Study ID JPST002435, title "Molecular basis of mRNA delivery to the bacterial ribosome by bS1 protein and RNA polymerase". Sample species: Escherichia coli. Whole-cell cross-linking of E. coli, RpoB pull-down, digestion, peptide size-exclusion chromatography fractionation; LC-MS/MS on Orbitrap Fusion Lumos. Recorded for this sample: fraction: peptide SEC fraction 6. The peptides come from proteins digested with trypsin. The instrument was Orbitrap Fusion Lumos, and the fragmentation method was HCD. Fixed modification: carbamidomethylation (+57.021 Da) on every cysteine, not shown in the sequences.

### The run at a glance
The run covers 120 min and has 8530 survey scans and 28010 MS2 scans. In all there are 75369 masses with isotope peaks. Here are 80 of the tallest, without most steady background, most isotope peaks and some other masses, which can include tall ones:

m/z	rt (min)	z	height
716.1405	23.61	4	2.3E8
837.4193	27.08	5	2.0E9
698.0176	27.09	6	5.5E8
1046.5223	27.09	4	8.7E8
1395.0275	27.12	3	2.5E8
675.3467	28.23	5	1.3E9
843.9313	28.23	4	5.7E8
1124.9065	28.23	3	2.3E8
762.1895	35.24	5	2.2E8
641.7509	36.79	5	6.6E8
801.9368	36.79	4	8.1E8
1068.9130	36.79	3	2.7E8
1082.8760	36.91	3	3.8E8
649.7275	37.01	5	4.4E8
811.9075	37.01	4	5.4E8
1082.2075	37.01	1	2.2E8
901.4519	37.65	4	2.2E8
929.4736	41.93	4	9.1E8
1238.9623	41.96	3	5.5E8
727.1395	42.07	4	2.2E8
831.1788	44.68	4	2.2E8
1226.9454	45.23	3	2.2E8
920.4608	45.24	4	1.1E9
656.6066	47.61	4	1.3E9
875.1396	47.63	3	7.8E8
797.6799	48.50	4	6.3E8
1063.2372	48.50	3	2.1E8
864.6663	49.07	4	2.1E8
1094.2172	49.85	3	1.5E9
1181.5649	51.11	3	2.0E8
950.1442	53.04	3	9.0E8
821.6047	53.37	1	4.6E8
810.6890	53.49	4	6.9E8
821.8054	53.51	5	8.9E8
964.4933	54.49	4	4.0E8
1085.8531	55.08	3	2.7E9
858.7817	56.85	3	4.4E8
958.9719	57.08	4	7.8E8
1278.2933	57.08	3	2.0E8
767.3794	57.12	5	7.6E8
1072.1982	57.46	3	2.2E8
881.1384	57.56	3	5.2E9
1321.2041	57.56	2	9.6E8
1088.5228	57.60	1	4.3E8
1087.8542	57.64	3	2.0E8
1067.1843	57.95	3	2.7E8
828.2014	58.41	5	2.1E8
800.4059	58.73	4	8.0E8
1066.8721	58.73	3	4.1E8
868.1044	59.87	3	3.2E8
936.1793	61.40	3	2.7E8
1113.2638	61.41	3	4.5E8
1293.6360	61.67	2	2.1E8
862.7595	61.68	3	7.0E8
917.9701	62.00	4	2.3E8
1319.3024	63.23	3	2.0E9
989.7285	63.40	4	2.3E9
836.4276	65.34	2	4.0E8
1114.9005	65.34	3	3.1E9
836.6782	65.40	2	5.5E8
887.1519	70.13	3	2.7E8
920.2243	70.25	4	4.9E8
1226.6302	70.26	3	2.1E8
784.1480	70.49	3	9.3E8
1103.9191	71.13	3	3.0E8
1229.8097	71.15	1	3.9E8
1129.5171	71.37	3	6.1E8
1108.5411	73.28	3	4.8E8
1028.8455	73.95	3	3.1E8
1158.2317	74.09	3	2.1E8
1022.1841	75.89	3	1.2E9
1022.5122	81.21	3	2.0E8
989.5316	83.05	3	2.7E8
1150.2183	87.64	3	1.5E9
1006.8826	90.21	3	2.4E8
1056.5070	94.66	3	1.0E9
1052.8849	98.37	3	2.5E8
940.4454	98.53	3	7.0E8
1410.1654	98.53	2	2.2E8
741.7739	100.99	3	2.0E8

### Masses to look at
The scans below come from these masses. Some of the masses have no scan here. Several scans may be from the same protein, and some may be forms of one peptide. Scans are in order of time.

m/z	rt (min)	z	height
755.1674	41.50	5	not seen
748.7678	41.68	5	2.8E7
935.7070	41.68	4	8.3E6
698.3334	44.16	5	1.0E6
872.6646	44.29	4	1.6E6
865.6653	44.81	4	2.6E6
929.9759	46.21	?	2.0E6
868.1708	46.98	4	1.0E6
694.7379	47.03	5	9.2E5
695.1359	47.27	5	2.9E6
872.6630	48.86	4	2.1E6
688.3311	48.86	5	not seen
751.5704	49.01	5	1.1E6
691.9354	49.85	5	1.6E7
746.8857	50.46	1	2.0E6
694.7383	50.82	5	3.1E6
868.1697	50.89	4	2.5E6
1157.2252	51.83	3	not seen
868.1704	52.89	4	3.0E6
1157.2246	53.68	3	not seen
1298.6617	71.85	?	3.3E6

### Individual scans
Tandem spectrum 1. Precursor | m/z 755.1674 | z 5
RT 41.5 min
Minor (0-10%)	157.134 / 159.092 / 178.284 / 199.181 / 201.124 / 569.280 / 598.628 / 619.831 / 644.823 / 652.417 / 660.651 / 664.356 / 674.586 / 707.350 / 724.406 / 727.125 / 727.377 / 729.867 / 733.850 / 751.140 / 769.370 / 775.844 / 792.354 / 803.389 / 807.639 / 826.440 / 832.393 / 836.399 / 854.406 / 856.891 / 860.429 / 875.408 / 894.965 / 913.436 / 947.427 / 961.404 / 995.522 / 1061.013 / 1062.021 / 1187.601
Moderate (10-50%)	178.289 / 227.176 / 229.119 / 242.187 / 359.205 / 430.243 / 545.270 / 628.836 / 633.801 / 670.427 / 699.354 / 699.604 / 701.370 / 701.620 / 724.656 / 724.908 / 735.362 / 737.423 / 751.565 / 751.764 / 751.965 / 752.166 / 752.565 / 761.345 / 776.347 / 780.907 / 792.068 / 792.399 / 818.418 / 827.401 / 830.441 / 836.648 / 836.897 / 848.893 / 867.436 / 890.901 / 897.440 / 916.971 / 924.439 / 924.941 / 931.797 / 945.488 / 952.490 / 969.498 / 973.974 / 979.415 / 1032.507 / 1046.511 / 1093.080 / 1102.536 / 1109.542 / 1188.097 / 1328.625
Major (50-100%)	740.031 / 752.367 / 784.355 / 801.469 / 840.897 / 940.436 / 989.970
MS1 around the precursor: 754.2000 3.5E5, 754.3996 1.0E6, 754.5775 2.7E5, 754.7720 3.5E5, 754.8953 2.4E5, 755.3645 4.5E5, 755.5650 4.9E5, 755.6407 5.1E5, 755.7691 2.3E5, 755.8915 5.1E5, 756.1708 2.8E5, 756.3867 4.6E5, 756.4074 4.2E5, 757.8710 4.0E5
Assignment: QRLEHLCEAEWDLLVVDEAHHLVW[Dioxidation]SEDAPSR [low, 40%]
Source protein: RNA polymerase-associated protein RapA (rapA, P60241), if the peptide is right
Ion assignments: 159.092 [imm(W)]; 359.205 [y3]; 430.243 [y4]; 545.270 [y5]; 569.280 [b9++]; 598.628 [b14+++]; 633.801 [b10++]; 664.356 [b5]; 751.565 [prec-H2O^5]; 751.764 [prec-NH3^5]; 751.965 [prec-NH3^5 M+1]; 752.166 [prec-NH3^5 M+2]; 752.367 [prec-NH3^5 M+3]; 761.345 [y7]; 775.844 [b12-NH3++]; 776.347 [b12-NH3++ M+1]; 784.355 [b12++]; 840.897 [b13++]; 890.901 [y15++]; 897.440 [b14++]; 931.797 [b23+++]; 940.436 [y16++]; 961.404 [y8-H2O]; 979.415 [y8]; 989.970 [y17++]; 1046.511 [y18++]; 1109.542 [b18-H2O++]; 1328.625 [y11]

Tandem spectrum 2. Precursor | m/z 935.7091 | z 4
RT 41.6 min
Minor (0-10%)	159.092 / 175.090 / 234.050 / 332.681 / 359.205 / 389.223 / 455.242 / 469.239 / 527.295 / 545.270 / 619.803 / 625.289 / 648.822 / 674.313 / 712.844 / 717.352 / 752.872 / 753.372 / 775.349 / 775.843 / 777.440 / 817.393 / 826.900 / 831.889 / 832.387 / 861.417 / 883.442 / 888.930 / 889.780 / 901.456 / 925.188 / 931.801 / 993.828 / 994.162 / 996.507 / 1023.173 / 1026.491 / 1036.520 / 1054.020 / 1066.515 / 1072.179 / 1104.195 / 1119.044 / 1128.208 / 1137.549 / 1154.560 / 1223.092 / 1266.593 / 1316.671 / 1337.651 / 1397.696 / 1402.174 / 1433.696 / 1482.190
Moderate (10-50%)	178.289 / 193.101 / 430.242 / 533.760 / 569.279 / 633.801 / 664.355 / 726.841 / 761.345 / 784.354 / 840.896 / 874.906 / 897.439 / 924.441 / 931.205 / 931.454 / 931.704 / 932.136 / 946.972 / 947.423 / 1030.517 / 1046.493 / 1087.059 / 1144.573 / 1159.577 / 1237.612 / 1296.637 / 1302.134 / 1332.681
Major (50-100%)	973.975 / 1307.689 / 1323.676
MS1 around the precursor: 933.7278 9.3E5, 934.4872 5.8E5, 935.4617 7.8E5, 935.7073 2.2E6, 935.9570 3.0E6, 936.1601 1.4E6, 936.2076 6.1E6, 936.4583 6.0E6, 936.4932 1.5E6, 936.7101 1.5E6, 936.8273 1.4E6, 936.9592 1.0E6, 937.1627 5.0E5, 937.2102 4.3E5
Assignment: QRLEHLCEAEWDLLVVDEAHHLVWSEDAPSR [high, 98%]
Source protein: RNA polymerase-associated protein RapA (rapA, P60241)
Ion assignments: 159.092 [imm(W)]; 332.681 [b5++]; 359.205 [y3]; 389.223 [b6++]; 430.242 [y4]; 469.239 [b7++]; 527.295 [b4]; 533.760 [b8++]; 545.270 [y5]; 569.279 [b9++]; 625.289 [b10-NH3++]; 633.801 [b10++]; 648.822 [y11++]; 664.355 [b5]; 674.313 [y6]; 717.352 [y12++]; 726.841 [b11++]; 752.872 [y13++]; 753.372 [y13++ M+1]; 761.345 [y7]; 775.349 [b12-H2O++]; 775.843 [b12-NH3++]; 777.440 [b6]; 784.354 [b12++]; 817.393 [y14++]; 831.889 [b13-H2O++]; 832.387 [b13-NH3++]; 840.896 [b13++]; 874.906 [y15++]; 888.930 [b14-NH3++]; 897.439 [b14++]; 924.441 [y16++]; 931.205 [prec-H2O++++]; 931.454 [prec-NH3++++]; 931.704 [prec-NH3++++ M+1]; 931.801 [b23+++]; 932.136 [b23+++ M+1]; 946.972 [b15++]; 947.423 [y8]; 973.975 [y17++]; 993.828 [b24+++]; 994.162 [b24+++ M+1]; 996.507 [b16++]; 1030.517 [y18++]; 1046.493 [y9]; 1054.020 [b17++]; 1066.515 [b8]; 1087.059 [y19++]; 1104.195 [b27+++]; 1137.549 [b9]; 1144.573 [y20++]; 1159.577 [y10]; 1237.612 [y21++]; 1266.593 [b10]; 1296.637 [y11]; 1302.134 [y22++]; 1337.651 [y23++]; 1402.174 [y24++]; 1433.696 [y12]; 1482.190 [y25++]

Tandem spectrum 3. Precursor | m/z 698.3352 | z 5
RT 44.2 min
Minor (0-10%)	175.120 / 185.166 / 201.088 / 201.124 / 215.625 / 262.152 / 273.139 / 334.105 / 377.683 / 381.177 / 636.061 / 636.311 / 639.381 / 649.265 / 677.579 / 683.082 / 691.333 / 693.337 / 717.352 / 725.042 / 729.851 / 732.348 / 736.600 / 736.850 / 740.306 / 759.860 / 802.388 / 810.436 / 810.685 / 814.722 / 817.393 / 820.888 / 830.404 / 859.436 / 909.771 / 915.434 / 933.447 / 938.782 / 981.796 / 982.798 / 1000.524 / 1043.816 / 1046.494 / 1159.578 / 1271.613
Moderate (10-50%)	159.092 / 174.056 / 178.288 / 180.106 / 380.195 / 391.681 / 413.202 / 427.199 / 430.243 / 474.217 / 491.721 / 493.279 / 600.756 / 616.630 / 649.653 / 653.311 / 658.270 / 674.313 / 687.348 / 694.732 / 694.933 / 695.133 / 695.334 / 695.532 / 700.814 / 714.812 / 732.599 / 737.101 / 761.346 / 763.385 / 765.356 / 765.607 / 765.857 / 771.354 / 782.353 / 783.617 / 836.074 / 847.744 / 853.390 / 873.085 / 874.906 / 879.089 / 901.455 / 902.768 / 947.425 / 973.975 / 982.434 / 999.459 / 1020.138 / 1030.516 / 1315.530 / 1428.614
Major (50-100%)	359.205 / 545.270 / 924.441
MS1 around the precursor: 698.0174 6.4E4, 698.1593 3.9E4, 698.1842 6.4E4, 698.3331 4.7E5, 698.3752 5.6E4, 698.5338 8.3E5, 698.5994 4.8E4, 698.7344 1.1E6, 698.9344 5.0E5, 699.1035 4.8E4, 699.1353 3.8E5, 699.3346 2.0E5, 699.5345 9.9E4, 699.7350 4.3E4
Compared with scan 2, this peptide measures about 252.17 Da lighter. The peaks in common include that scan's y9, y10, y12++, y14++, y15++, y16++, y17++ and y18++. Shifted by that mass, divided by the ion's charge: scan 2's b11++ to 600.756 (b9++ here), b12++ to 658.270 (b10++ here), b13++ to 714.812 (b11++ here), b14++ to 771.354 (b12++ here), b15++ to 820.888 (b13++ here).
Assignment: LEHLCEAEW[Dioxidation]DLLVVDEAHHLVWSEDAPSR [fairly high, 90%]
Source protein: RNA polymerase-associated protein RapA (rapA, P60241)
Ion assignments: 159.092 [imm(W)]; 175.120 [y1]; 180.106 [y3++]; 201.088 [internal EA]; 215.625 [y4++]; 262.152 [y2]; 273.139 [y5++]; 334.105 [internal W[Dioxidation]D]; 359.205 [y3]; 380.195 [b3]; 381.177 [y7++]; 391.681 [b6++]; 427.199 [b7++]; 430.243 [y4]; 474.217 [y8++]; 491.721 [b8++]; 493.279 [b4]; 545.270 [y5]; 600.756 [b9++]; 616.630 [y16+++]; 649.265 [b10-H2O++]; 649.653 [y17+++]; 653.311 [b5]; 658.270 [b10++]; 674.313 [y6]; 687.348 [y18+++]; 694.732 [prec-H2O^5]; 694.933 [prec-NH3^5]; 695.133 [prec-NH3^5 M+1]; 695.334 [prec-NH3^5 M+2]; 695.532 [prec-NH3^5 M+3]; 714.812 [b11++]; 717.352 [y12++]; 725.042 [y19+++]; 761.346 [y7]; 763.385 [y20+++]; 771.354 [b12++]; 782.353 [b6]; 814.722 [b20+++]; 817.393 [y14++]; 820.888 [b13++]; 836.074 [y21+++]; 847.744 [b21+++]; 853.390 [b7]; 874.906 [y15++]; 879.089 [y22+++]; 902.768 [y23+++]; 909.771 [b22+++]; 915.434 [y16-H2O++]; 924.441 [y16++]; 938.782 [b23+++]; 947.425 [y8]; 973.975 [y17++]; 981.796 [b24+++]; 982.434 [b8]; 1020.138 [b25+++]; 1030.516 [y18++]; 1043.816 [b26+++]; 1046.494 [y9]; 1159.578 [y10]; 1315.530 [b10]; 1428.614 [b11]

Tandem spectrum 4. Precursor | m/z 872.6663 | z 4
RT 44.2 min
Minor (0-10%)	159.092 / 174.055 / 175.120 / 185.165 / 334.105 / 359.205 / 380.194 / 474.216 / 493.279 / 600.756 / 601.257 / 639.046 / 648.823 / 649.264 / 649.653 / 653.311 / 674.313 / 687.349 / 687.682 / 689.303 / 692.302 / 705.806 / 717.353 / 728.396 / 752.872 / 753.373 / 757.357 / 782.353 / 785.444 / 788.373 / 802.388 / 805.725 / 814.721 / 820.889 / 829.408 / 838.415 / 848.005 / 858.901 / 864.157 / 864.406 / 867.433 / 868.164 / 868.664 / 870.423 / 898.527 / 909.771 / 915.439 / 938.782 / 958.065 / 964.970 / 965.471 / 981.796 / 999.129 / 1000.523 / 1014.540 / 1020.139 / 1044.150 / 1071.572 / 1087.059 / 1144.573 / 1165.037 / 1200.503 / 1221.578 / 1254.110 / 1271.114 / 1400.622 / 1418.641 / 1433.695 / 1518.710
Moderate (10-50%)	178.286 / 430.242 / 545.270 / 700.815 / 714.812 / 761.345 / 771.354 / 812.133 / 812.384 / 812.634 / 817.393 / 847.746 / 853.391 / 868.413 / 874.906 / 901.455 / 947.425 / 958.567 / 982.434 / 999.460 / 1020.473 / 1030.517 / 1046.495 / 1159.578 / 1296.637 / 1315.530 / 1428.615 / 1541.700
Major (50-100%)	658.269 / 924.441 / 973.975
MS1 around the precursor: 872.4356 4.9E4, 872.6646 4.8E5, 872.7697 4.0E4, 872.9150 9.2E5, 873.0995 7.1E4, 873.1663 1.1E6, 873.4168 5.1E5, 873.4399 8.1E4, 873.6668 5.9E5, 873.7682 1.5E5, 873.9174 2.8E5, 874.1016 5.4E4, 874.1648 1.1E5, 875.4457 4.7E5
Same neutral mass as scan 3, at another charge and at about the same time. Shared peaks include that scan's y12++, y14++, y15++, y16++, y17++, y17+++, y18++ and y18+++.
Assignment: LEHLCEAEW[Dioxidation]DLLVVDEAHHLVWSEDAPSR [fairly high, 90%]
Source protein: RNA polymerase-associated protein RapA (rapA, P60241)
Ion assignments: 159.092 [imm(W)]; 175.120 [y1]; 334.105 [internal W[Dioxidation]D]; 359.205 [y3]; 380.194 [b3]; 430.242 [y4]; 474.216 [y8++]; 493.279 [b4]; 545.270 [y5]; 600.756 [b9++]; 601.257 [b9++ M+1]; 648.823 [y11++]; 649.264 [b10-H2O++]; 649.653 [y17+++]; 653.311 [b5]; 658.269 [b10++]; 674.313 [y6]; 687.349 [y18+++]; 687.682 [y18+++ M+1]; 705.806 [b11-H2O++]; 714.812 [b11++]; 717.353 [y12++]; 752.872 [y13++]; 753.373 [y13++ M+1]; 761.345 [y7]; 771.354 [b12++]; 782.353 [b6]; 812.133 [y27++++]; 812.384 [y27++++ M+1]; 812.634 [y27++++ M+2]; 814.721 [b20+++]; 817.393 [y14++]; 820.889 [b13++]; 847.746 [b21+++]; 853.391 [b7]; 868.164 [prec-H2O++++]; 868.413 [prec-NH3++++]; 868.664 [prec-NH3++++ M+1]; 870.423 [b14++]; 874.906 [y15++]; 909.771 [b22+++]; 915.439 [y16-H2O++]; 924.441 [y16++]; 938.782 [b23+++]; 947.425 [y8]; 964.970 [y17-H2O++]; 965.471 [y17-NH3++]; 973.975 [y17++]; 981.796 [b24+++]; 982.434 [b8]; 999.129 [y25+++]; 999.460 [y25+++ M+1]; 1020.139 [b25+++]; 1020.473 [b25+++ M+1]; 1030.517 [y18++]; 1046.495 [y9]; 1087.059 [y19++]; 1144.573 [y20++]; 1159.578 [y10]; 1165.037 [b19++]; 1200.503 [b9]; 1221.578 [b20++]; 1271.114 [b21++]; 1296.637 [y11]; 1315.530 [b10]; 1400.622 [a11]; 1428.615 [b11]; 1433.695 [y12]; 1541.700 [b12]

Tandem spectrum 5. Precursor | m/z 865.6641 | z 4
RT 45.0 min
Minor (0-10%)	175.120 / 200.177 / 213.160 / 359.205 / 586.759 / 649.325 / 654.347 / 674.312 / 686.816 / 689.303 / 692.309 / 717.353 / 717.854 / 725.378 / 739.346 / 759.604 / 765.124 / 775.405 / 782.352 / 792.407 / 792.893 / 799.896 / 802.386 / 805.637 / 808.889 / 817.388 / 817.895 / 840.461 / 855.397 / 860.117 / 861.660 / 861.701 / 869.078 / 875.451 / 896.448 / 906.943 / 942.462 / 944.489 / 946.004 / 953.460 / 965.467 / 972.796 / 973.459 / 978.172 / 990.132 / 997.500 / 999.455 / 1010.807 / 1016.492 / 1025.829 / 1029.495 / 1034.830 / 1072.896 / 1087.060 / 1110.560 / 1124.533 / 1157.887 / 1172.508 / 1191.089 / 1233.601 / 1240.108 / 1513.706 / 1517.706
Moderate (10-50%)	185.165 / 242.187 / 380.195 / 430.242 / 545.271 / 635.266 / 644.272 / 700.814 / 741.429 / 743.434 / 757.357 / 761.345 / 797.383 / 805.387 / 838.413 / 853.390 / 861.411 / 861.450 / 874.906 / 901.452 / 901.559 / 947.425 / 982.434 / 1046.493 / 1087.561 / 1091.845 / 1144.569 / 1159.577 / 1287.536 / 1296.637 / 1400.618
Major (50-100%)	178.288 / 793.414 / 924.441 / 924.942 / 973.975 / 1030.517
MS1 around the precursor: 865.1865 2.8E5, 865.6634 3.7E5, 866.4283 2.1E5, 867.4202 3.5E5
Relative to scan 4, this peptide measures about 28.01 Da lighter. The peaks in common include that scan's y12++, y14++, y15++, y16++, y17++, y18++, y19++ and y20++. Shifted by that mass, divided by the ion's charge: scan 4's b9 to 1172.508, b9++ to 586.759, b10 to 1287.536, b10++ to 644.272, b11 to 1400.618.
Assignment: LEHLCEAEW[Trp->Kynurenin]DLLVVDEAHHLVWSEDAPSR [fairly high, 90%]
Source protein: RNA polymerase-associated protein RapA (rapA, P60241)
Ion assignments: 175.120 [y1]; 185.165 [internal LV-CO]; 213.160 [internal LV]; 359.205 [y3]; 380.195 [b3]; 430.242 [y4]; 545.271 [y5]; 586.759 [b9++]; 635.266 [b10-H2O++]; 644.272 [b10++]; 674.312 [y6]; 700.814 [b11++]; 717.353 [y12++]; 717.854 [y12++ M+1]; 757.357 [b12++]; 761.345 [y7]; 782.352 [b6]; 805.387 [b20+++]; 817.388 [y14++]; 817.895 [y14++ M+1]; 838.413 [b21+++]; 853.390 [b7]; 861.411 [prec-NH3++++]; 861.660 [prec-NH3++++ M+1]; 874.906 [y15++]; 924.441 [y16++]; 924.942 [y16++ M+1]; 947.425 [y8]; 965.467 [y17-NH3++]; 973.975 [y17++]; 982.434 [b8]; 1010.807 [b25+++]; 1030.517 [y18++]; 1046.493 [y9]; 1087.060 [y19++]; 1087.561 [y19++ M+1]; 1144.569 [y20++]; 1159.577 [y10]; 1172.508 [b9]; 1287.536 [b10]; 1296.637 [y11]; 1400.618 [b11]; 1513.706 [b12]

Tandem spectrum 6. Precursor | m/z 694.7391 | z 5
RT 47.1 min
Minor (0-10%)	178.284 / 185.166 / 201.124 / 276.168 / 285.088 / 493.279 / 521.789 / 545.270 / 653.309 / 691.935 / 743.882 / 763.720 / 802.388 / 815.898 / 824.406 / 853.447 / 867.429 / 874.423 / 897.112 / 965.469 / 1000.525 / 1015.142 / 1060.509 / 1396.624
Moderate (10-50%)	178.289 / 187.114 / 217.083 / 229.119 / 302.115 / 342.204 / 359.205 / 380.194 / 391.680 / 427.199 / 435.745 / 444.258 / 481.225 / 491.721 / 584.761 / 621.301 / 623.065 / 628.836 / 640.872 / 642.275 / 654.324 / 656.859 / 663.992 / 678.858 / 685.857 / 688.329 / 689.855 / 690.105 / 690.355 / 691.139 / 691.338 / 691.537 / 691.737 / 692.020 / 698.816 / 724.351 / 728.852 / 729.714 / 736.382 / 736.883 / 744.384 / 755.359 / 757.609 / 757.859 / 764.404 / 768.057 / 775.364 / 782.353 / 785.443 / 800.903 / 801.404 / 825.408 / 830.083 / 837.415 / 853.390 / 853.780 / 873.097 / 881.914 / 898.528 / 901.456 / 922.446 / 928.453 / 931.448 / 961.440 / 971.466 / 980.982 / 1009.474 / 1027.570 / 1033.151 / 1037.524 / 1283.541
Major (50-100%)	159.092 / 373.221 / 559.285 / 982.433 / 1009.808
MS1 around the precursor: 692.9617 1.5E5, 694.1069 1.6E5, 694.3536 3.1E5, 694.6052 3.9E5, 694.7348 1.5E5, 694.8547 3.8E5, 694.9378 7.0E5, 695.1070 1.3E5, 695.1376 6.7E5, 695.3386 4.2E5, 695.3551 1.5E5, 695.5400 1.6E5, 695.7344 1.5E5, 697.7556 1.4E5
Relative to scan 5, the neutral mass is about 10.03 Da heavier. Shared peaks include that scan's b3, b6, b7 and b8.
Assignment: LEHLCEAEWDLLVVDEAHHLVWSEDAPSR[Methyl] [fairly high, 85%]
Source protein: RNA polymerase-associated protein RapA (rapA, P60241)
Ion assignments: 159.092 [imm(W)]; 187.114 [y3++]; 201.124 [internal DL-CO]; 217.083 [internal SE]; 229.119 [internal DL]; 276.168 [y2]; 302.115 [internal WD]; 342.204 [internal DLL]; 373.221 [y3]; 380.194 [b3]; 391.680 [b6++]; 427.199 [b7++]; 444.258 [y4]; 481.225 [y8++]; 491.721 [b8++]; 493.279 [b4]; 559.285 [y5]; 584.761 [b9++]; 621.301 [y16+++]; 642.275 [b10++]; 653.309 [b5]; 654.324 [y17+++]; 688.329 [y6]; 691.139 [prec-H2O^5]; 691.338 [prec-NH3^5]; 691.537 [prec-NH3^5 M+1]; 691.737 [prec-NH3^5 M+2]; 691.935 [prec-NH3^5 M+3]; 692.020 [y18+++]; 698.816 [b11++]; 729.714 [y19+++]; 755.359 [b12++]; 768.057 [y20+++]; 775.364 [y7]; 782.353 [b6]; 824.406 [y14++]; 830.083 [y21+++]; 853.390 [b7]; 873.097 [y22+++]; 881.914 [y15++]; 922.446 [y16-H2O++]; 931.448 [y16++]; 961.440 [y8]; 980.982 [y17++]; 982.433 [b8]; 1009.474 [b25+++]; 1009.808 [b25+++ M+1]; 1033.151 [b26+++]; 1037.524 [y18++]; 1060.509 [y9]; 1283.541 [b10]; 1396.624 [b11]

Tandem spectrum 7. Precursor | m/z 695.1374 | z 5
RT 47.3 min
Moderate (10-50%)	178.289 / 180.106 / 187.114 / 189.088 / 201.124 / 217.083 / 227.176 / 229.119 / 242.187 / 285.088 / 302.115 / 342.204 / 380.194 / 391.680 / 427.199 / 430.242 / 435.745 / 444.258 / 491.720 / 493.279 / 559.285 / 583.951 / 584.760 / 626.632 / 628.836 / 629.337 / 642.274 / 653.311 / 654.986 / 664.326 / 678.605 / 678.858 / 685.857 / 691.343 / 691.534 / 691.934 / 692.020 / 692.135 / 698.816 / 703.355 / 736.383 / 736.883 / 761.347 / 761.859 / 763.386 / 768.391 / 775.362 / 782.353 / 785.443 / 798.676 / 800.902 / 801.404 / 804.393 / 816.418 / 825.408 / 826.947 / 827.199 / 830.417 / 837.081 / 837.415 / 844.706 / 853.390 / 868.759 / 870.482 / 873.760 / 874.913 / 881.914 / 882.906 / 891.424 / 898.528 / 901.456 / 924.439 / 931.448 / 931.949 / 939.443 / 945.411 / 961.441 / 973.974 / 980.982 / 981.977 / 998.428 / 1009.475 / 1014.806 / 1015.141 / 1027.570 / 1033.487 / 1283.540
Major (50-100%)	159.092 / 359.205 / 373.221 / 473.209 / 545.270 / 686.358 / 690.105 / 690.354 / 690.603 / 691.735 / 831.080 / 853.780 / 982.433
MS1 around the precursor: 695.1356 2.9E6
Assignment: LEHLCEAEWDLLVVDEAHHLVW[Oxidation]SEDAPSR [very low, 30%]
Source protein: RNA polymerase-associated protein RapA (rapA, P60241), if the peptide is right
Ion assignments: 159.092 [imm(W)]; 180.106 [y3++]; 342.204 [internal DLL]; 359.205 [y3]; 380.194 [b3]; 391.680 [b6++]; 427.199 [b7++]; 430.242 [y4]; 473.209 [y8-H2O++]; 491.720 [b8++]; 493.279 [b4]; 545.270 [y5]; 584.760 [b9++]; 642.274 [b10++]; 653.311 [b5]; 654.986 [y17+++]; 691.534 [prec-H2O^5]; 691.735 [prec-NH3^5]; 691.934 [prec-NH3^5 M+1]; 692.135 [prec-NH3^5 M+2]; 698.816 [b11++]; 761.347 [y7]; 782.353 [b6]; 837.081 [b21+++]; 837.415 [b21+++ M+1]; 853.390 [b7]; 873.760 [y22+++]; 882.906 [y15++]; 945.411 [y8-H2O]; 981.977 [y17++]; 982.433 [b8]; 1014.806 [b25+++]; 1015.141 [b25+++ M+1]; 1283.540 [b10]

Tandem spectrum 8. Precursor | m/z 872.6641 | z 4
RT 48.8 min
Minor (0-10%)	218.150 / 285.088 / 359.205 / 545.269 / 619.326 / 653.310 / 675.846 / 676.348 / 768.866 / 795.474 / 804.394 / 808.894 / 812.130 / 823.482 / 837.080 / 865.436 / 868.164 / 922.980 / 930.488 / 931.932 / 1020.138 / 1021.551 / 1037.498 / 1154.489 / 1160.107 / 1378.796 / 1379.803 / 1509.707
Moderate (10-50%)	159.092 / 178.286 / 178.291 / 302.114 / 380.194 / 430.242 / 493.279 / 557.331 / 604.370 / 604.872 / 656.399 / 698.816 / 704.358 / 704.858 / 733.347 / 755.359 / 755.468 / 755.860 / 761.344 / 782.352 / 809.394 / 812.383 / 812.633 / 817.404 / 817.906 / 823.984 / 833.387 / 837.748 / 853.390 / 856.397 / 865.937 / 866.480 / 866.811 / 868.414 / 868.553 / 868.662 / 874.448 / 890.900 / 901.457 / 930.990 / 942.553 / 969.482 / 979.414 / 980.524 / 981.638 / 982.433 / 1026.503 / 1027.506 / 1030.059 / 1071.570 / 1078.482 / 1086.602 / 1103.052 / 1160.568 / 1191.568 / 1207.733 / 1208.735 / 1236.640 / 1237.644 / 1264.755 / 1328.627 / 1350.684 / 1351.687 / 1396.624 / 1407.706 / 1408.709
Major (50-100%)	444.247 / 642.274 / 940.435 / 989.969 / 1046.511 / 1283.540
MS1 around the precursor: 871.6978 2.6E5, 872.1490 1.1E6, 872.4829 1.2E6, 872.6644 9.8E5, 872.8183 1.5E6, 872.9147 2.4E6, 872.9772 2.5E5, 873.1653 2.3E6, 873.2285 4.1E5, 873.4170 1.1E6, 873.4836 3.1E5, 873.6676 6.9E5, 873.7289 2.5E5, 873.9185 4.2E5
The same precursor as scan 4, but 5 min later. A modification may sit on another residue here, which would move the fragments between the two sites. Recurring here: that scan's b7, b8, b25+++, y3, y4, y5, y7 and y27++++.
Assignment: LEHLCEAEWDLLVVDEAHHLVW[Dioxidation]SEDAPSR [fairly high, 90%]
Source protein: RNA polymerase-associated protein RapA (rapA, P60241)
Ion assignments: 159.092 [imm(W)]; 302.114 [internal WD]; 359.205 [y3]; 380.194 [b3]; 430.242 [y4]; 493.279 [b4]; 545.269 [y5]; 642.274 [b10++]; 653.310 [b5]; 698.816 [b11++]; 733.347 [y12++]; 755.359 [b12++]; 755.860 [b12++ M+1]; 761.344 [y7]; 768.866 [y13++]; 782.352 [b6]; 812.130 [y27++++]; 812.383 [y27++++ M+1]; 812.633 [y27++++ M+2]; 833.387 [y14++]; 837.080 [b21+++]; 853.390 [b7]; 868.164 [prec-H2O++++]; 868.414 [prec-NH3++++]; 868.662 [prec-NH3++++ M+1]; 890.900 [y15++]; 940.435 [y16++]; 979.414 [y8]; 982.433 [b8]; 989.969 [y17++]; 1020.138 [b25+++]; 1037.498 [y18-H2O++]; 1046.511 [y18++]; 1078.482 [y9]; 1103.052 [y19++]; 1160.568 [y20++]; 1191.568 [y10]; 1283.540 [b10]; 1328.627 [y11]; 1396.624 [b11]; 1509.707 [b12]

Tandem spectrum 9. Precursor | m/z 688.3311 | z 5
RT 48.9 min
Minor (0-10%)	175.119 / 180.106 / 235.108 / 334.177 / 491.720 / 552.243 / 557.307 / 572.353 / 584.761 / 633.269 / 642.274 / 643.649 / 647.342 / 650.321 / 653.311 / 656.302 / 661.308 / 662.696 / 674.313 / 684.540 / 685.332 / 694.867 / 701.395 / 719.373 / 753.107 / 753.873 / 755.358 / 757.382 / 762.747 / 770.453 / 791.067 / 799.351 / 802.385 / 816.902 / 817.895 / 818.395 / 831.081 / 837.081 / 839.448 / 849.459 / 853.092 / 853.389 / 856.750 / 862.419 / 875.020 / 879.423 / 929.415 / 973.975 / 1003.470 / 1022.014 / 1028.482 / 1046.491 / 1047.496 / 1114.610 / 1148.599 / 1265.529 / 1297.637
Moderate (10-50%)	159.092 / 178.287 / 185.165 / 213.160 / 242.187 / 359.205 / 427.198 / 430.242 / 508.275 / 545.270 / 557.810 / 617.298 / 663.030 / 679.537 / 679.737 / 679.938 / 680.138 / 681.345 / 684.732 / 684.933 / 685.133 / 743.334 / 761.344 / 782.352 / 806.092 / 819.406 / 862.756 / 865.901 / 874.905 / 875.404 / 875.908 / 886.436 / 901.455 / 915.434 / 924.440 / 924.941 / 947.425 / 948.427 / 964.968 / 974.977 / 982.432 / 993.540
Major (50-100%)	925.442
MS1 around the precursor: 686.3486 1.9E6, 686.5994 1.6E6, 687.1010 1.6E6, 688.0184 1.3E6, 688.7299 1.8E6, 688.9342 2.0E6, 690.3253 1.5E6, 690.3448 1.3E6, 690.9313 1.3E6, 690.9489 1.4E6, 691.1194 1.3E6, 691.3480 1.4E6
Assignment: unidentified

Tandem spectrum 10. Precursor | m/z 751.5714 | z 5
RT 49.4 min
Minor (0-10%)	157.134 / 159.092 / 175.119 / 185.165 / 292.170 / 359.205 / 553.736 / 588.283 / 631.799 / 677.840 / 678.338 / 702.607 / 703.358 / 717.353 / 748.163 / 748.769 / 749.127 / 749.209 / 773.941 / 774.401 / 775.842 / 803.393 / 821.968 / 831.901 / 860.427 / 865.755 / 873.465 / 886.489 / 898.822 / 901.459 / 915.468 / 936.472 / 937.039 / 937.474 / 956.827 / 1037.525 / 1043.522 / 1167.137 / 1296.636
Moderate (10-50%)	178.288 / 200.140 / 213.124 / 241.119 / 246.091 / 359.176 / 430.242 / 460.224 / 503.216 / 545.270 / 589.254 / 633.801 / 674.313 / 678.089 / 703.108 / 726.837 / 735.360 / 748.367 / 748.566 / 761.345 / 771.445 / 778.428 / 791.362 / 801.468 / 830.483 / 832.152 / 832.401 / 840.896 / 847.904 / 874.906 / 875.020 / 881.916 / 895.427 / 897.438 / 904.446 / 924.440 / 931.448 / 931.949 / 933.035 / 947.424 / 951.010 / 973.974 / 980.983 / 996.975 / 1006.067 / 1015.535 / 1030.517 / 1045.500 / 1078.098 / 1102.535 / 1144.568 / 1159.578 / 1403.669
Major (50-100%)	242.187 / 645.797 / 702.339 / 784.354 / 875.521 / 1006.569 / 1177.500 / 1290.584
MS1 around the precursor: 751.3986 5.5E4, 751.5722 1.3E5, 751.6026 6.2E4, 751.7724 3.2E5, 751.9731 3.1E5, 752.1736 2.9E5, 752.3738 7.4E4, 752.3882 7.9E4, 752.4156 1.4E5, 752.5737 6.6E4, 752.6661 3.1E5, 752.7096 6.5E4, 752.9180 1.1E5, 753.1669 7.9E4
Assignment: no peptide assigned

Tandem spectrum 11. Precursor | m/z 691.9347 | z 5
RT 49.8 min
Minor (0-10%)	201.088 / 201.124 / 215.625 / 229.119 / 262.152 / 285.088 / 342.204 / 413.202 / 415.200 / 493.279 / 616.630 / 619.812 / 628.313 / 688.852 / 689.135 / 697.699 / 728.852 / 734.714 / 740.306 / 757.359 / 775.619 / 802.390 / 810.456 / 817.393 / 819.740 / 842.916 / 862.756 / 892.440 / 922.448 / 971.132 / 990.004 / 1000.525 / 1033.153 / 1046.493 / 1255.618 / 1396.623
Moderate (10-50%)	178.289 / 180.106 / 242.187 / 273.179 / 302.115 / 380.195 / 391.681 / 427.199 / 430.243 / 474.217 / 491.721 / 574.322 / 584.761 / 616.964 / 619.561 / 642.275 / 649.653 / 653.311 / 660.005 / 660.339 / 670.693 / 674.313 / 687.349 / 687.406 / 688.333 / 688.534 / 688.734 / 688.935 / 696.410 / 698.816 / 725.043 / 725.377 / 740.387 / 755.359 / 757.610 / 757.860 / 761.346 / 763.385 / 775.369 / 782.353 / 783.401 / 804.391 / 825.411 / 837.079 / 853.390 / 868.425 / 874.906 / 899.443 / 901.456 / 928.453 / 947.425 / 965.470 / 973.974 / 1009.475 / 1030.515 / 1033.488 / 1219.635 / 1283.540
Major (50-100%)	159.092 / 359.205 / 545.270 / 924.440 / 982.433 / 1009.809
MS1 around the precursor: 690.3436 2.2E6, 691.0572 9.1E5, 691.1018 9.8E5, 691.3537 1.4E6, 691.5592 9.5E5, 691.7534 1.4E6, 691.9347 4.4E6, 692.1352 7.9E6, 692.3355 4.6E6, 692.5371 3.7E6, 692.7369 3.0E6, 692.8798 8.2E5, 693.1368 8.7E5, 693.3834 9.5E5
Against scan 5, this peptide measures about 3.99 Da lighter. Recurring here: scan 5's y7, y8, y9, y14++, y15++, y16++, y17++ and y18++. Shifted by that mass, divided by the ion's charge: scan 5's b9++ to 584.761, b10 to 1283.540, b10++ to 642.275, b11 to 1396.623, b11++ to 698.816.
Assignment: LEHLCEAEWDLLVVDEAHHLVWSEDAPSR [high, 99%]
Source protein: RNA polymerase-associated protein RapA (rapA, P60241)
Ion assignments: 159.092 [imm(W)]; 180.106 [y3++]; 201.088 [internal EA]; 201.124 [internal DL-CO]; 215.625 [y4++]; 229.119 [internal DL]; 262.152 [y2]; 302.115 [internal WD]; 342.204 [internal DLL]; 359.205 [y3]; 380.195 [b3]; 391.681 [b6++]; 415.200 [internal WDL]; 427.199 [b7++]; 430.243 [y4]; 474.217 [y8++]; 491.721 [b8++]; 493.279 [b4]; 545.270 [y5]; 584.761 [b9++]; 616.630 [y16+++]; 616.964 [y16+++ M+1]; 642.275 [b10++]; 649.653 [y17+++]; 653.311 [b5]; 674.313 [y6]; 687.349 [y18+++]; 688.333 [prec-H2O^5]; 688.534 [prec-NH3^5]; 688.734 [prec-NH3^5 M+1]; 688.935 [prec-NH3^5 M+2]; 689.135 [prec-NH3^5 M+3]; 698.816 [b11++]; 725.043 [y19+++]; 725.377 [y19+++ M+1]; 755.359 [b12++]; 761.346 [y7]; 763.385 [y20+++]; 782.353 [b6]; 817.393 [y14++]; 825.411 [y21+++]; 837.079 [b21+++]; 853.390 [b7]; 868.425 [y22+++]; 874.906 [y15++]; 924.440 [y16++]; 947.425 [y8]; 965.470 [y17-NH3++]; 971.132 [b24+++]; 973.974 [y17++]; 982.433 [b8]; 1009.475 [b25+++]; 1009.809 [b25+++ M+1]; 1030.515 [y18++]; 1033.153 [b26+++]; 1033.488 [b26+++ M+1]; 1046.493 [y9]; 1283.540 [b10]; 1396.623 [b11]

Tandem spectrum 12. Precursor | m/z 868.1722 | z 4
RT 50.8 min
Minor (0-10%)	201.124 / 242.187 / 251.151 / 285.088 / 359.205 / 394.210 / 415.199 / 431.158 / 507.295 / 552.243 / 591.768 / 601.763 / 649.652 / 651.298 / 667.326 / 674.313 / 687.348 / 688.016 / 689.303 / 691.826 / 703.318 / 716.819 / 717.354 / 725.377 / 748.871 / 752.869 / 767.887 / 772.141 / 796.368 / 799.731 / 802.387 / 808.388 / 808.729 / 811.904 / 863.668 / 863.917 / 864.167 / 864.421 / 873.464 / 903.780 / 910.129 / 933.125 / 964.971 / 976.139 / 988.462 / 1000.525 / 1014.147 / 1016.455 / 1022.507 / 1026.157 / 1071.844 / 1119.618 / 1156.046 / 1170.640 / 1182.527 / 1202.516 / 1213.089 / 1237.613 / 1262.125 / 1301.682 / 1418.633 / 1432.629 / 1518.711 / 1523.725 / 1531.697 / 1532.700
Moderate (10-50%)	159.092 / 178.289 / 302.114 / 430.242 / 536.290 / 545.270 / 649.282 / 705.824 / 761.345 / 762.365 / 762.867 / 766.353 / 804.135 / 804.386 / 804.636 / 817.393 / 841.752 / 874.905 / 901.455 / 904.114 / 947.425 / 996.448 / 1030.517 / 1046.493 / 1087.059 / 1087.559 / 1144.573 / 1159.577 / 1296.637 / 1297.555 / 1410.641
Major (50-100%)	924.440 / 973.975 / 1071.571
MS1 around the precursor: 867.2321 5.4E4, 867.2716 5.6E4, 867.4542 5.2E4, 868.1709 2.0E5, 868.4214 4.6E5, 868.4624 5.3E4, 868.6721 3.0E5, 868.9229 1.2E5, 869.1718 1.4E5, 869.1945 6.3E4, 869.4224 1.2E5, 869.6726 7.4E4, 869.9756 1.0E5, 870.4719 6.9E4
Against scan 11, this peptide measures about 14.02 Da heavier. Shared peaks include that scan's y9, y14++, y15++, y16++, y17++, y17+++, y18++ and y18+++. Moved by the same mass: that scan's b3 to 394.210, b4 to 507.295, b5 to 667.326, b6 to 796.368, b8 to 996.448.
Assignment: LE[Methyl]HLCEAEWDLLVVDEAHHLVWSEDAPSR [fairly high, 85%]
Source protein: RNA polymerase-associated protein RapA (rapA, P60241)
Ion assignments: 159.092 [imm(W)]; 251.151 [internal HL]; 302.114 [internal WD]; 359.205 [y3]; 394.210 [b3]; 415.199 [internal WDL]; 430.242 [y4]; 431.158 [internal EWD]; 507.295 [b4]; 545.270 [y5]; 591.768 [b9++]; 649.282 [b10++]; 649.652 [y17+++]; 667.326 [b5]; 674.313 [y6]; 687.348 [y18+++]; 705.824 [b11++]; 717.354 [y12++]; 752.869 [y13++]; 761.345 [y7]; 762.365 [b12++]; 762.867 [b12++ M+1]; 796.368 [b6]; 804.135 [y27++++]; 804.386 [y27++++ M+1]; 804.636 [y27++++ M+2]; 808.388 [y14-H2O++]; 808.729 [b20+++]; 811.904 [b13++]; 817.393 [y14++]; 841.752 [b21+++]; 863.668 [prec-H2O++++]; 863.917 [prec-NH3++++]; 864.167 [prec-NH3++++ M+1]; 864.421 [prec-NH3++++ M+2]; 874.905 [y15++]; 903.780 [b22+++]; 904.114 [b22+++ M+1]; 924.440 [y16++]; 947.425 [y8]; 964.971 [y17-H2O++]; 973.975 [y17++]; 988.462 [y25+++]; 996.448 [b8]; 1014.147 [b25+++]; 1026.157 [y26+++]; 1030.517 [y18++]; 1046.493 [y9]; 1071.844 [y27+++]; 1087.059 [y19++]; 1087.559 [y19++ M+1]; 1144.573 [y20++]; 1156.046 [b19++]; 1159.577 [y10]; 1182.527 [b9]; 1237.613 [y21++]; 1262.125 [b21++]; 1296.637 [y11]; 1297.555 [b10]; 1410.641 [b11]; 1523.725 [b12]

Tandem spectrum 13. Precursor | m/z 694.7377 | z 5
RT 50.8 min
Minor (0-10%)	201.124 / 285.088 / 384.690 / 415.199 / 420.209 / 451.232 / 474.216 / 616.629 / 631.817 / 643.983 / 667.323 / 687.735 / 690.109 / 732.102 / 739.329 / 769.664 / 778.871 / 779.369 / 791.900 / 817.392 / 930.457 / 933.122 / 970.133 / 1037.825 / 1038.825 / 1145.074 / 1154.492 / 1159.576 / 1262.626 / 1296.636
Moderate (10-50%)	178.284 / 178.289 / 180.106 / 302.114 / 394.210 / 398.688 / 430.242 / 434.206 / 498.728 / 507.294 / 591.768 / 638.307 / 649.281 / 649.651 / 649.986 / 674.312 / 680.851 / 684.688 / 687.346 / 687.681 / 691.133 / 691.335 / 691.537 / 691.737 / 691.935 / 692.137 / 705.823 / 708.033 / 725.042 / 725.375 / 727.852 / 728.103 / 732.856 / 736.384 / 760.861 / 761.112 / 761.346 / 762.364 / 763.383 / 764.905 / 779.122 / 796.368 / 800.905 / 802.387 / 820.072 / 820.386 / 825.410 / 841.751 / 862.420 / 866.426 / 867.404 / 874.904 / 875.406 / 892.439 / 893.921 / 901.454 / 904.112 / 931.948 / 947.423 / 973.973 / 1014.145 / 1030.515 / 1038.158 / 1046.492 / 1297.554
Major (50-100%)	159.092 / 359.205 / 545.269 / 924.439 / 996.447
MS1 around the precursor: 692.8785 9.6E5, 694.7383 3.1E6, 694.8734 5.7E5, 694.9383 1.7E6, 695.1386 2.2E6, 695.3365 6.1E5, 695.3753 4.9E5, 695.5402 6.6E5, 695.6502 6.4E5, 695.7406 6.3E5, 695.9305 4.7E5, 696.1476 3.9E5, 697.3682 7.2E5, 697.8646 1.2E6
The same neutral mass as scan 12, at another charge and at about the same time. The peaks in common include scan 12's y11, y14++, y15++, y16++, y17++, y17+++, y18++ and y18+++.
Assignment: LE[Methyl]HLCEAEWDLLVVDEAHHLVWSEDAPSR [fairly high, 85%]
Source protein: RNA polymerase-associated protein RapA (rapA, P60241)
Ion assignments: 159.092 [imm(W)]; 180.106 [y3++]; 302.114 [internal WD]; 359.205 [y3]; 394.210 [b3]; 398.688 [b6++]; 415.199 [internal WDL]; 430.242 [y4]; 434.206 [b7++]; 474.216 [y8++]; 498.728 [b8++]; 507.294 [b4]; 545.269 [y5]; 591.768 [b9++]; 616.629 [y16+++]; 649.281 [b10++]; 649.651 [y17+++]; 649.986 [y17+++ M+1]; 667.323 [b5]; 674.312 [y6]; 687.346 [y18+++]; 687.681 [y18+++ M+1]; 691.133 [prec-H2O^5]; 691.335 [prec-NH3^5]; 691.537 [prec-NH3^5 M+1]; 691.737 [prec-NH3^5 M+2]; 691.935 [prec-NH3^5 M+3]; 705.823 [b11++]; 725.042 [y19+++]; 725.375 [y19+++ M+1]; 761.346 [y7]; 762.364 [b12++]; 763.383 [y20+++]; 796.368 [b6]; 817.392 [y14++]; 825.410 [y21+++]; 841.751 [b21+++]; 867.404 [b7]; 874.904 [y15++]; 875.406 [y15++ M+1]; 924.439 [y16++]; 947.423 [y8]; 973.973 [y17++]; 996.447 [b8]; 1014.145 [b25+++]; 1030.515 [y18++]; 1037.825 [b26+++]; 1038.158 [b26+++ M+1]; 1046.492 [y9]; 1159.576 [y10]; 1296.636 [y11]; 1297.554 [b10]

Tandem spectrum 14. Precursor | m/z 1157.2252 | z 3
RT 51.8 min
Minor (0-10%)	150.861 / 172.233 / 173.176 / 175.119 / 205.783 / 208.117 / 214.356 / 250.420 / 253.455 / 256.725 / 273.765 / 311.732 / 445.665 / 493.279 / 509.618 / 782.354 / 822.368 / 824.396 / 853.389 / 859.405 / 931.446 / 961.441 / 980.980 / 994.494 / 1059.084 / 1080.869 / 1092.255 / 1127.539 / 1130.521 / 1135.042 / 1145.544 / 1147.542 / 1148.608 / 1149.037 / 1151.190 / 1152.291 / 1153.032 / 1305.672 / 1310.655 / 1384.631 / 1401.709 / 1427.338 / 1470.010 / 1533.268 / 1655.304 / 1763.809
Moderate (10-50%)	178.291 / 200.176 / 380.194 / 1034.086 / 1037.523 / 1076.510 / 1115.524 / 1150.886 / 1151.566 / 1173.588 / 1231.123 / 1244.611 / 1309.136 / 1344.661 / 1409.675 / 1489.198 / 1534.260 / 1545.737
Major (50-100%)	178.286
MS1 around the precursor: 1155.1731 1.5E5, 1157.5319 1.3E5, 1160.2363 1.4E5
Same neutral mass as scan 6, in a different charge state, but 5 min later. A modification may sit on another residue here, which would move the fragments between the two sites. Recurring here: that scan's b4, b6, b7, y8, y14++, y16++, y17++ and y18++.
Assignment: LEHLCEAEWDLLVVDEAHHLVWSE[Methyl]DAPSR [low, 60%]; or LEHLCEAEWDLLVVDEAHHLVWSED[Methyl]APSR [very low, 25%]
Localization is not certain.
Source protein: RNA polymerase-associated protein RapA (rapA, P60241)
Ion assignments (first sequence): 175.119 [y1]; 380.194 [b3]; 493.279 [b4]; 782.354 [b6]; 824.396 [y14++]; 853.389 [b7]; 931.446 [y16++]; 961.441 [y8]; 980.980 [y17++]; 1037.523 [y18++]; 1076.510 [y27+++]; 1149.037 [b19++]; 1151.566 [y20++]; 1173.588 [y10]; 1244.611 [y21++]; 1309.136 [y22++]; 1310.655 [y11]; 1344.661 [y23++]; 1489.198 [y25++]; 1545.737 [y26++]

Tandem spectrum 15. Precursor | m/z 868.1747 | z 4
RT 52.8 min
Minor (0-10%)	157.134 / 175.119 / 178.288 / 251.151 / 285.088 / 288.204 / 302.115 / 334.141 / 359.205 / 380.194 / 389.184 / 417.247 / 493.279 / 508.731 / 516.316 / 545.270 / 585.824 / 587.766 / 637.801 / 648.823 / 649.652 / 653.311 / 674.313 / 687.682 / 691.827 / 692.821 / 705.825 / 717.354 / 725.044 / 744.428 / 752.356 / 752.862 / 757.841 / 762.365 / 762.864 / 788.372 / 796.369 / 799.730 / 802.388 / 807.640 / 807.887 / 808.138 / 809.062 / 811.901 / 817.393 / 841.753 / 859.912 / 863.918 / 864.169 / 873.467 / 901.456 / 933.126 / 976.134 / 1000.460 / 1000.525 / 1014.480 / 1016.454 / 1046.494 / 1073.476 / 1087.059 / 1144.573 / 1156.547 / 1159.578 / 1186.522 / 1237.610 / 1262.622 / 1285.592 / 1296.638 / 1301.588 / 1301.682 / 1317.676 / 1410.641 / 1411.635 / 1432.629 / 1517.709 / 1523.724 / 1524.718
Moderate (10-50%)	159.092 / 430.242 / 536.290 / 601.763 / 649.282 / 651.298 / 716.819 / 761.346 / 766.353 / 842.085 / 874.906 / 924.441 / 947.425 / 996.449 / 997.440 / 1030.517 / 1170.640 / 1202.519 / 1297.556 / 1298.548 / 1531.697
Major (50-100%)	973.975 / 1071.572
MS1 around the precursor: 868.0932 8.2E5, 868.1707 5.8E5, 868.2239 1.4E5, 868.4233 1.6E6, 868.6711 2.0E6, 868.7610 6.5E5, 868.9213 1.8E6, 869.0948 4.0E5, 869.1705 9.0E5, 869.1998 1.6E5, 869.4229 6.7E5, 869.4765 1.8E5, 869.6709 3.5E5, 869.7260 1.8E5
The same precursor as scan 12, but 2 min later. A modification may sit on another residue here, which would move the fragments between the two sites. Shared peaks include that scan's y15++, y16++, y17++, y17+++, y18++, y19++, y20++ and y21++.
Assignment: LEHLCE[Methyl]AEWDLLVVDEAHHLVWSEDAPSR [medium, 80%]; or LEHLCEAE[Methyl]WDLLVVDEAHHLVWSEDAPSR [very low, 5%]
Localization is not certain.
Source protein: RNA polymerase-associated protein RapA (rapA, P60241)
Ion assignments (first sequence): 159.092 [imm(W)]; 175.119 [y1]; 251.151 [internal HL]; 302.115 [internal WD]; 359.205 [y3]; 380.194 [b3]; 430.242 [y4]; 493.279 [b4]; 545.270 [y5]; 648.823 [y11++]; 649.282 [b10++]; 649.652 [y17+++]; 653.311 [b5]; 674.313 [y6]; 705.825 [b11++]; 717.354 [y12++]; 725.044 [y19+++]; 761.346 [y7]; 762.365 [b12++]; 762.864 [b12++ M+1]; 796.369 [b6]; 807.640 [y27++++]; 807.887 [y27++++ M+1]; 808.138 [y27++++ M+2]; 811.901 [b13++]; 817.393 [y14++]; 841.753 [b21+++]; 842.085 [b21+++ M+1]; 863.918 [prec-NH3++++]; 864.169 [prec-NH3++++ M+1]; 874.906 [y15++]; 924.441 [y16++]; 947.425 [y8]; 973.975 [y17++]; 996.449 [b8]; 1030.517 [y18++]; 1046.494 [y9]; 1087.059 [y19++]; 1144.573 [y20++]; 1159.578 [y10]; 1237.610 [y21++]; 1296.638 [y11]; 1297.556 [b10]; 1298.548 [b10 M+1]; 1410.641 [b11]; 1411.635 [b11 M+1]; 1523.724 [b12]; 1524.718 [b12 M+1]

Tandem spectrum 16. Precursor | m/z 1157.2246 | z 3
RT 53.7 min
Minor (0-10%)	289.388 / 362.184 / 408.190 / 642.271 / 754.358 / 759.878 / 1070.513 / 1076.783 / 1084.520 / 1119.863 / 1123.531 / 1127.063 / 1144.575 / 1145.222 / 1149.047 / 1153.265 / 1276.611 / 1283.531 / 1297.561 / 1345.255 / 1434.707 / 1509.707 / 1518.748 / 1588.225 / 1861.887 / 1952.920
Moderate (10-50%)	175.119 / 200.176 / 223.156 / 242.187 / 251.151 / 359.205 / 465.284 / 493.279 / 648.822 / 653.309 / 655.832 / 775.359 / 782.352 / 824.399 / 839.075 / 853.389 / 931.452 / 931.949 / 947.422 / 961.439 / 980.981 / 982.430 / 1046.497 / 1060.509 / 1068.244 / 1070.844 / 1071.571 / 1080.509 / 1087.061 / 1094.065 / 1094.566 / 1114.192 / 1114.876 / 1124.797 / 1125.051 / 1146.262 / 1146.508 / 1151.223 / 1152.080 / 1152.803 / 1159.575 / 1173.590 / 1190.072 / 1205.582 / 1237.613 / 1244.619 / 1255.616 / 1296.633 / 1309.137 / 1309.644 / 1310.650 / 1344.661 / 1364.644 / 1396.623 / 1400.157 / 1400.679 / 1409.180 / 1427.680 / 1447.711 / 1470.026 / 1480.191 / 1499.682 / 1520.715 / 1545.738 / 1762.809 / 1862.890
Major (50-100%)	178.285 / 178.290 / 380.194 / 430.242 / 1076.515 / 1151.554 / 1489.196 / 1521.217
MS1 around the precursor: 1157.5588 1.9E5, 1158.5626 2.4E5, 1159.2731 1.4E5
The same neutral mass as scan 6, at another charge, but 7 min later. A modification may sit on another residue here, which would move the fragments between the two sites. Shared peaks include that scan's b10++, b11, y7, y8, y9, y14++, y16++ and y17++.
Assignment: LEHLCEAEWDLLVVDEAHHLVWSE[Methyl]DAPSR [low, 60%]; or LEHLCEAEWDLLVVDEAHHLVWSED[Methyl]APSR [very low, 25%]
Localization is not certain.
Source protein: RNA polymerase-associated protein RapA (rapA, P60241)
Ion assignments (first sequence): 175.119 [y1]; 223.156 [internal HL-CO]; 251.151 [internal HL]; 359.205 [y3]; 362.184 [b3-H2O]; 380.194 [b3]; 430.242 [y4]; 465.284 [a4]; 493.279 [b4]; 642.271 [b10++]; 653.309 [b5]; 655.832 [y11++]; 754.358 [a6]; 759.878 [y13++]; 775.359 [y7]; 782.352 [b6]; 824.399 [y14++]; 853.389 [b7]; 931.452 [y16++]; 931.949 [y16++ M+1]; 961.439 [y8]; 980.981 [y17++]; 982.430 [b8]; 1060.509 [y9]; 1076.515 [y27+++]; 1080.509 [b18++]; 1094.065 [y19++]; 1094.566 [y19++ M+1]; 1149.047 [b19++]; 1151.223 [prec-H2O+++]; 1151.554 [prec-NH3+++]; 1173.590 [y10]; 1205.582 [b20++]; 1244.619 [y21++]; 1283.531 [b10]; 1309.137 [y22++]; 1309.644 [y22++ M+1]; 1310.650 [y11]; 1344.661 [y23++]; 1396.623 [b11]; 1400.679 [y24-NH3++]; 1409.180 [y24++]; 1447.711 [y12]; 1480.191 [y25-H2O++]; 1489.196 [y25++]; 1509.707 [b12]; 1518.748 [y13]; 1520.715 [b25++]; 1521.217 [b25++ M+1]; 1545.738 [y26++]; 1762.809 [y15]; 1861.887 [y16]; 1862.890 [y16 M+1]

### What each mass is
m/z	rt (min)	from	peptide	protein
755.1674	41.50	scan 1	QRLEHLCEAEWDLLVVDEAHHLVW[Dioxidation]SEDAPSR (only a guess)	rapA, if the peptide is right
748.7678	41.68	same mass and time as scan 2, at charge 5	QRLEHLCEAEWDLLVVDEAHHLVWSEDAPSR	rapA
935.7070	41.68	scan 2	QRLEHLCEAEWDLLVVDEAHHLVWSEDAPSR	rapA
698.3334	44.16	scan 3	LEHLCEAEW[Dioxidation]DLLVVDEAHHLVWSEDAPSR	rapA
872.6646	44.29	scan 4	LEHLCEAEW[Dioxidation]DLLVVDEAHHLVWSEDAPSR	rapA
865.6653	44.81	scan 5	LEHLCEAEW[Trp->Kynurenin]DLLVVDEAHHLVWSEDAPSR	rapA
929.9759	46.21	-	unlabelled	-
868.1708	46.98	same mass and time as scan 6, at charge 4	LEHLCEAEWDLLVVDEAHHLVWSEDAPSR[Methyl]	rapA
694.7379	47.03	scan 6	LEHLCEAEWDLLVVDEAHHLVWSEDAPSR[Methyl]	rapA
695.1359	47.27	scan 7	LEHLCEAEWDLLVVDEAHHLVW[Oxidation]SEDAPSR (only a guess)	rapA, if the peptide is right
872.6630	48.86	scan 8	LEHLCEAEWDLLVVDEAHHLVW[Dioxidation]SEDAPSR	rapA
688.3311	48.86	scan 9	unlabelled	-
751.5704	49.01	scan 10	unlabelled	-
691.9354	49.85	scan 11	LEHLCEAEWDLLVVDEAHHLVWSEDAPSR	rapA
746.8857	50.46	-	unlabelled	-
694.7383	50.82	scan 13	LE[Methyl]HLCEAEWDLLVVDEAHHLVWSEDAPSR	rapA
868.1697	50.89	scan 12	LE[Methyl]HLCEAEWDLLVVDEAHHLVWSEDAPSR	rapA
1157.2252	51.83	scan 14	LEHLCEAEWDLLVVDEAHHLVWSE[Methyl]DAPSR (site uncertain)	rapA
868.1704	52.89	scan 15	LEHLCE[Methyl]AEWDLLVVDEAHHLVWSEDAPSR (site uncertain)	rapA
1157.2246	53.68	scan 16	LEHLCEAEWDLLVVDEAHHLVWSE[Methyl]DAPSR (site uncertain)	rapA
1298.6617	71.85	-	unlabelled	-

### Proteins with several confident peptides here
- Scans 2, 3, 4, 5, 6, 8, 11, 12, 13, 14, 15 and 16: 2 peptides of RNA polymerase-associated protein RapA (rapA, P60241). These scans cover residues 264-294 of its 968 residues. Scans 1 and 7 may belong here too.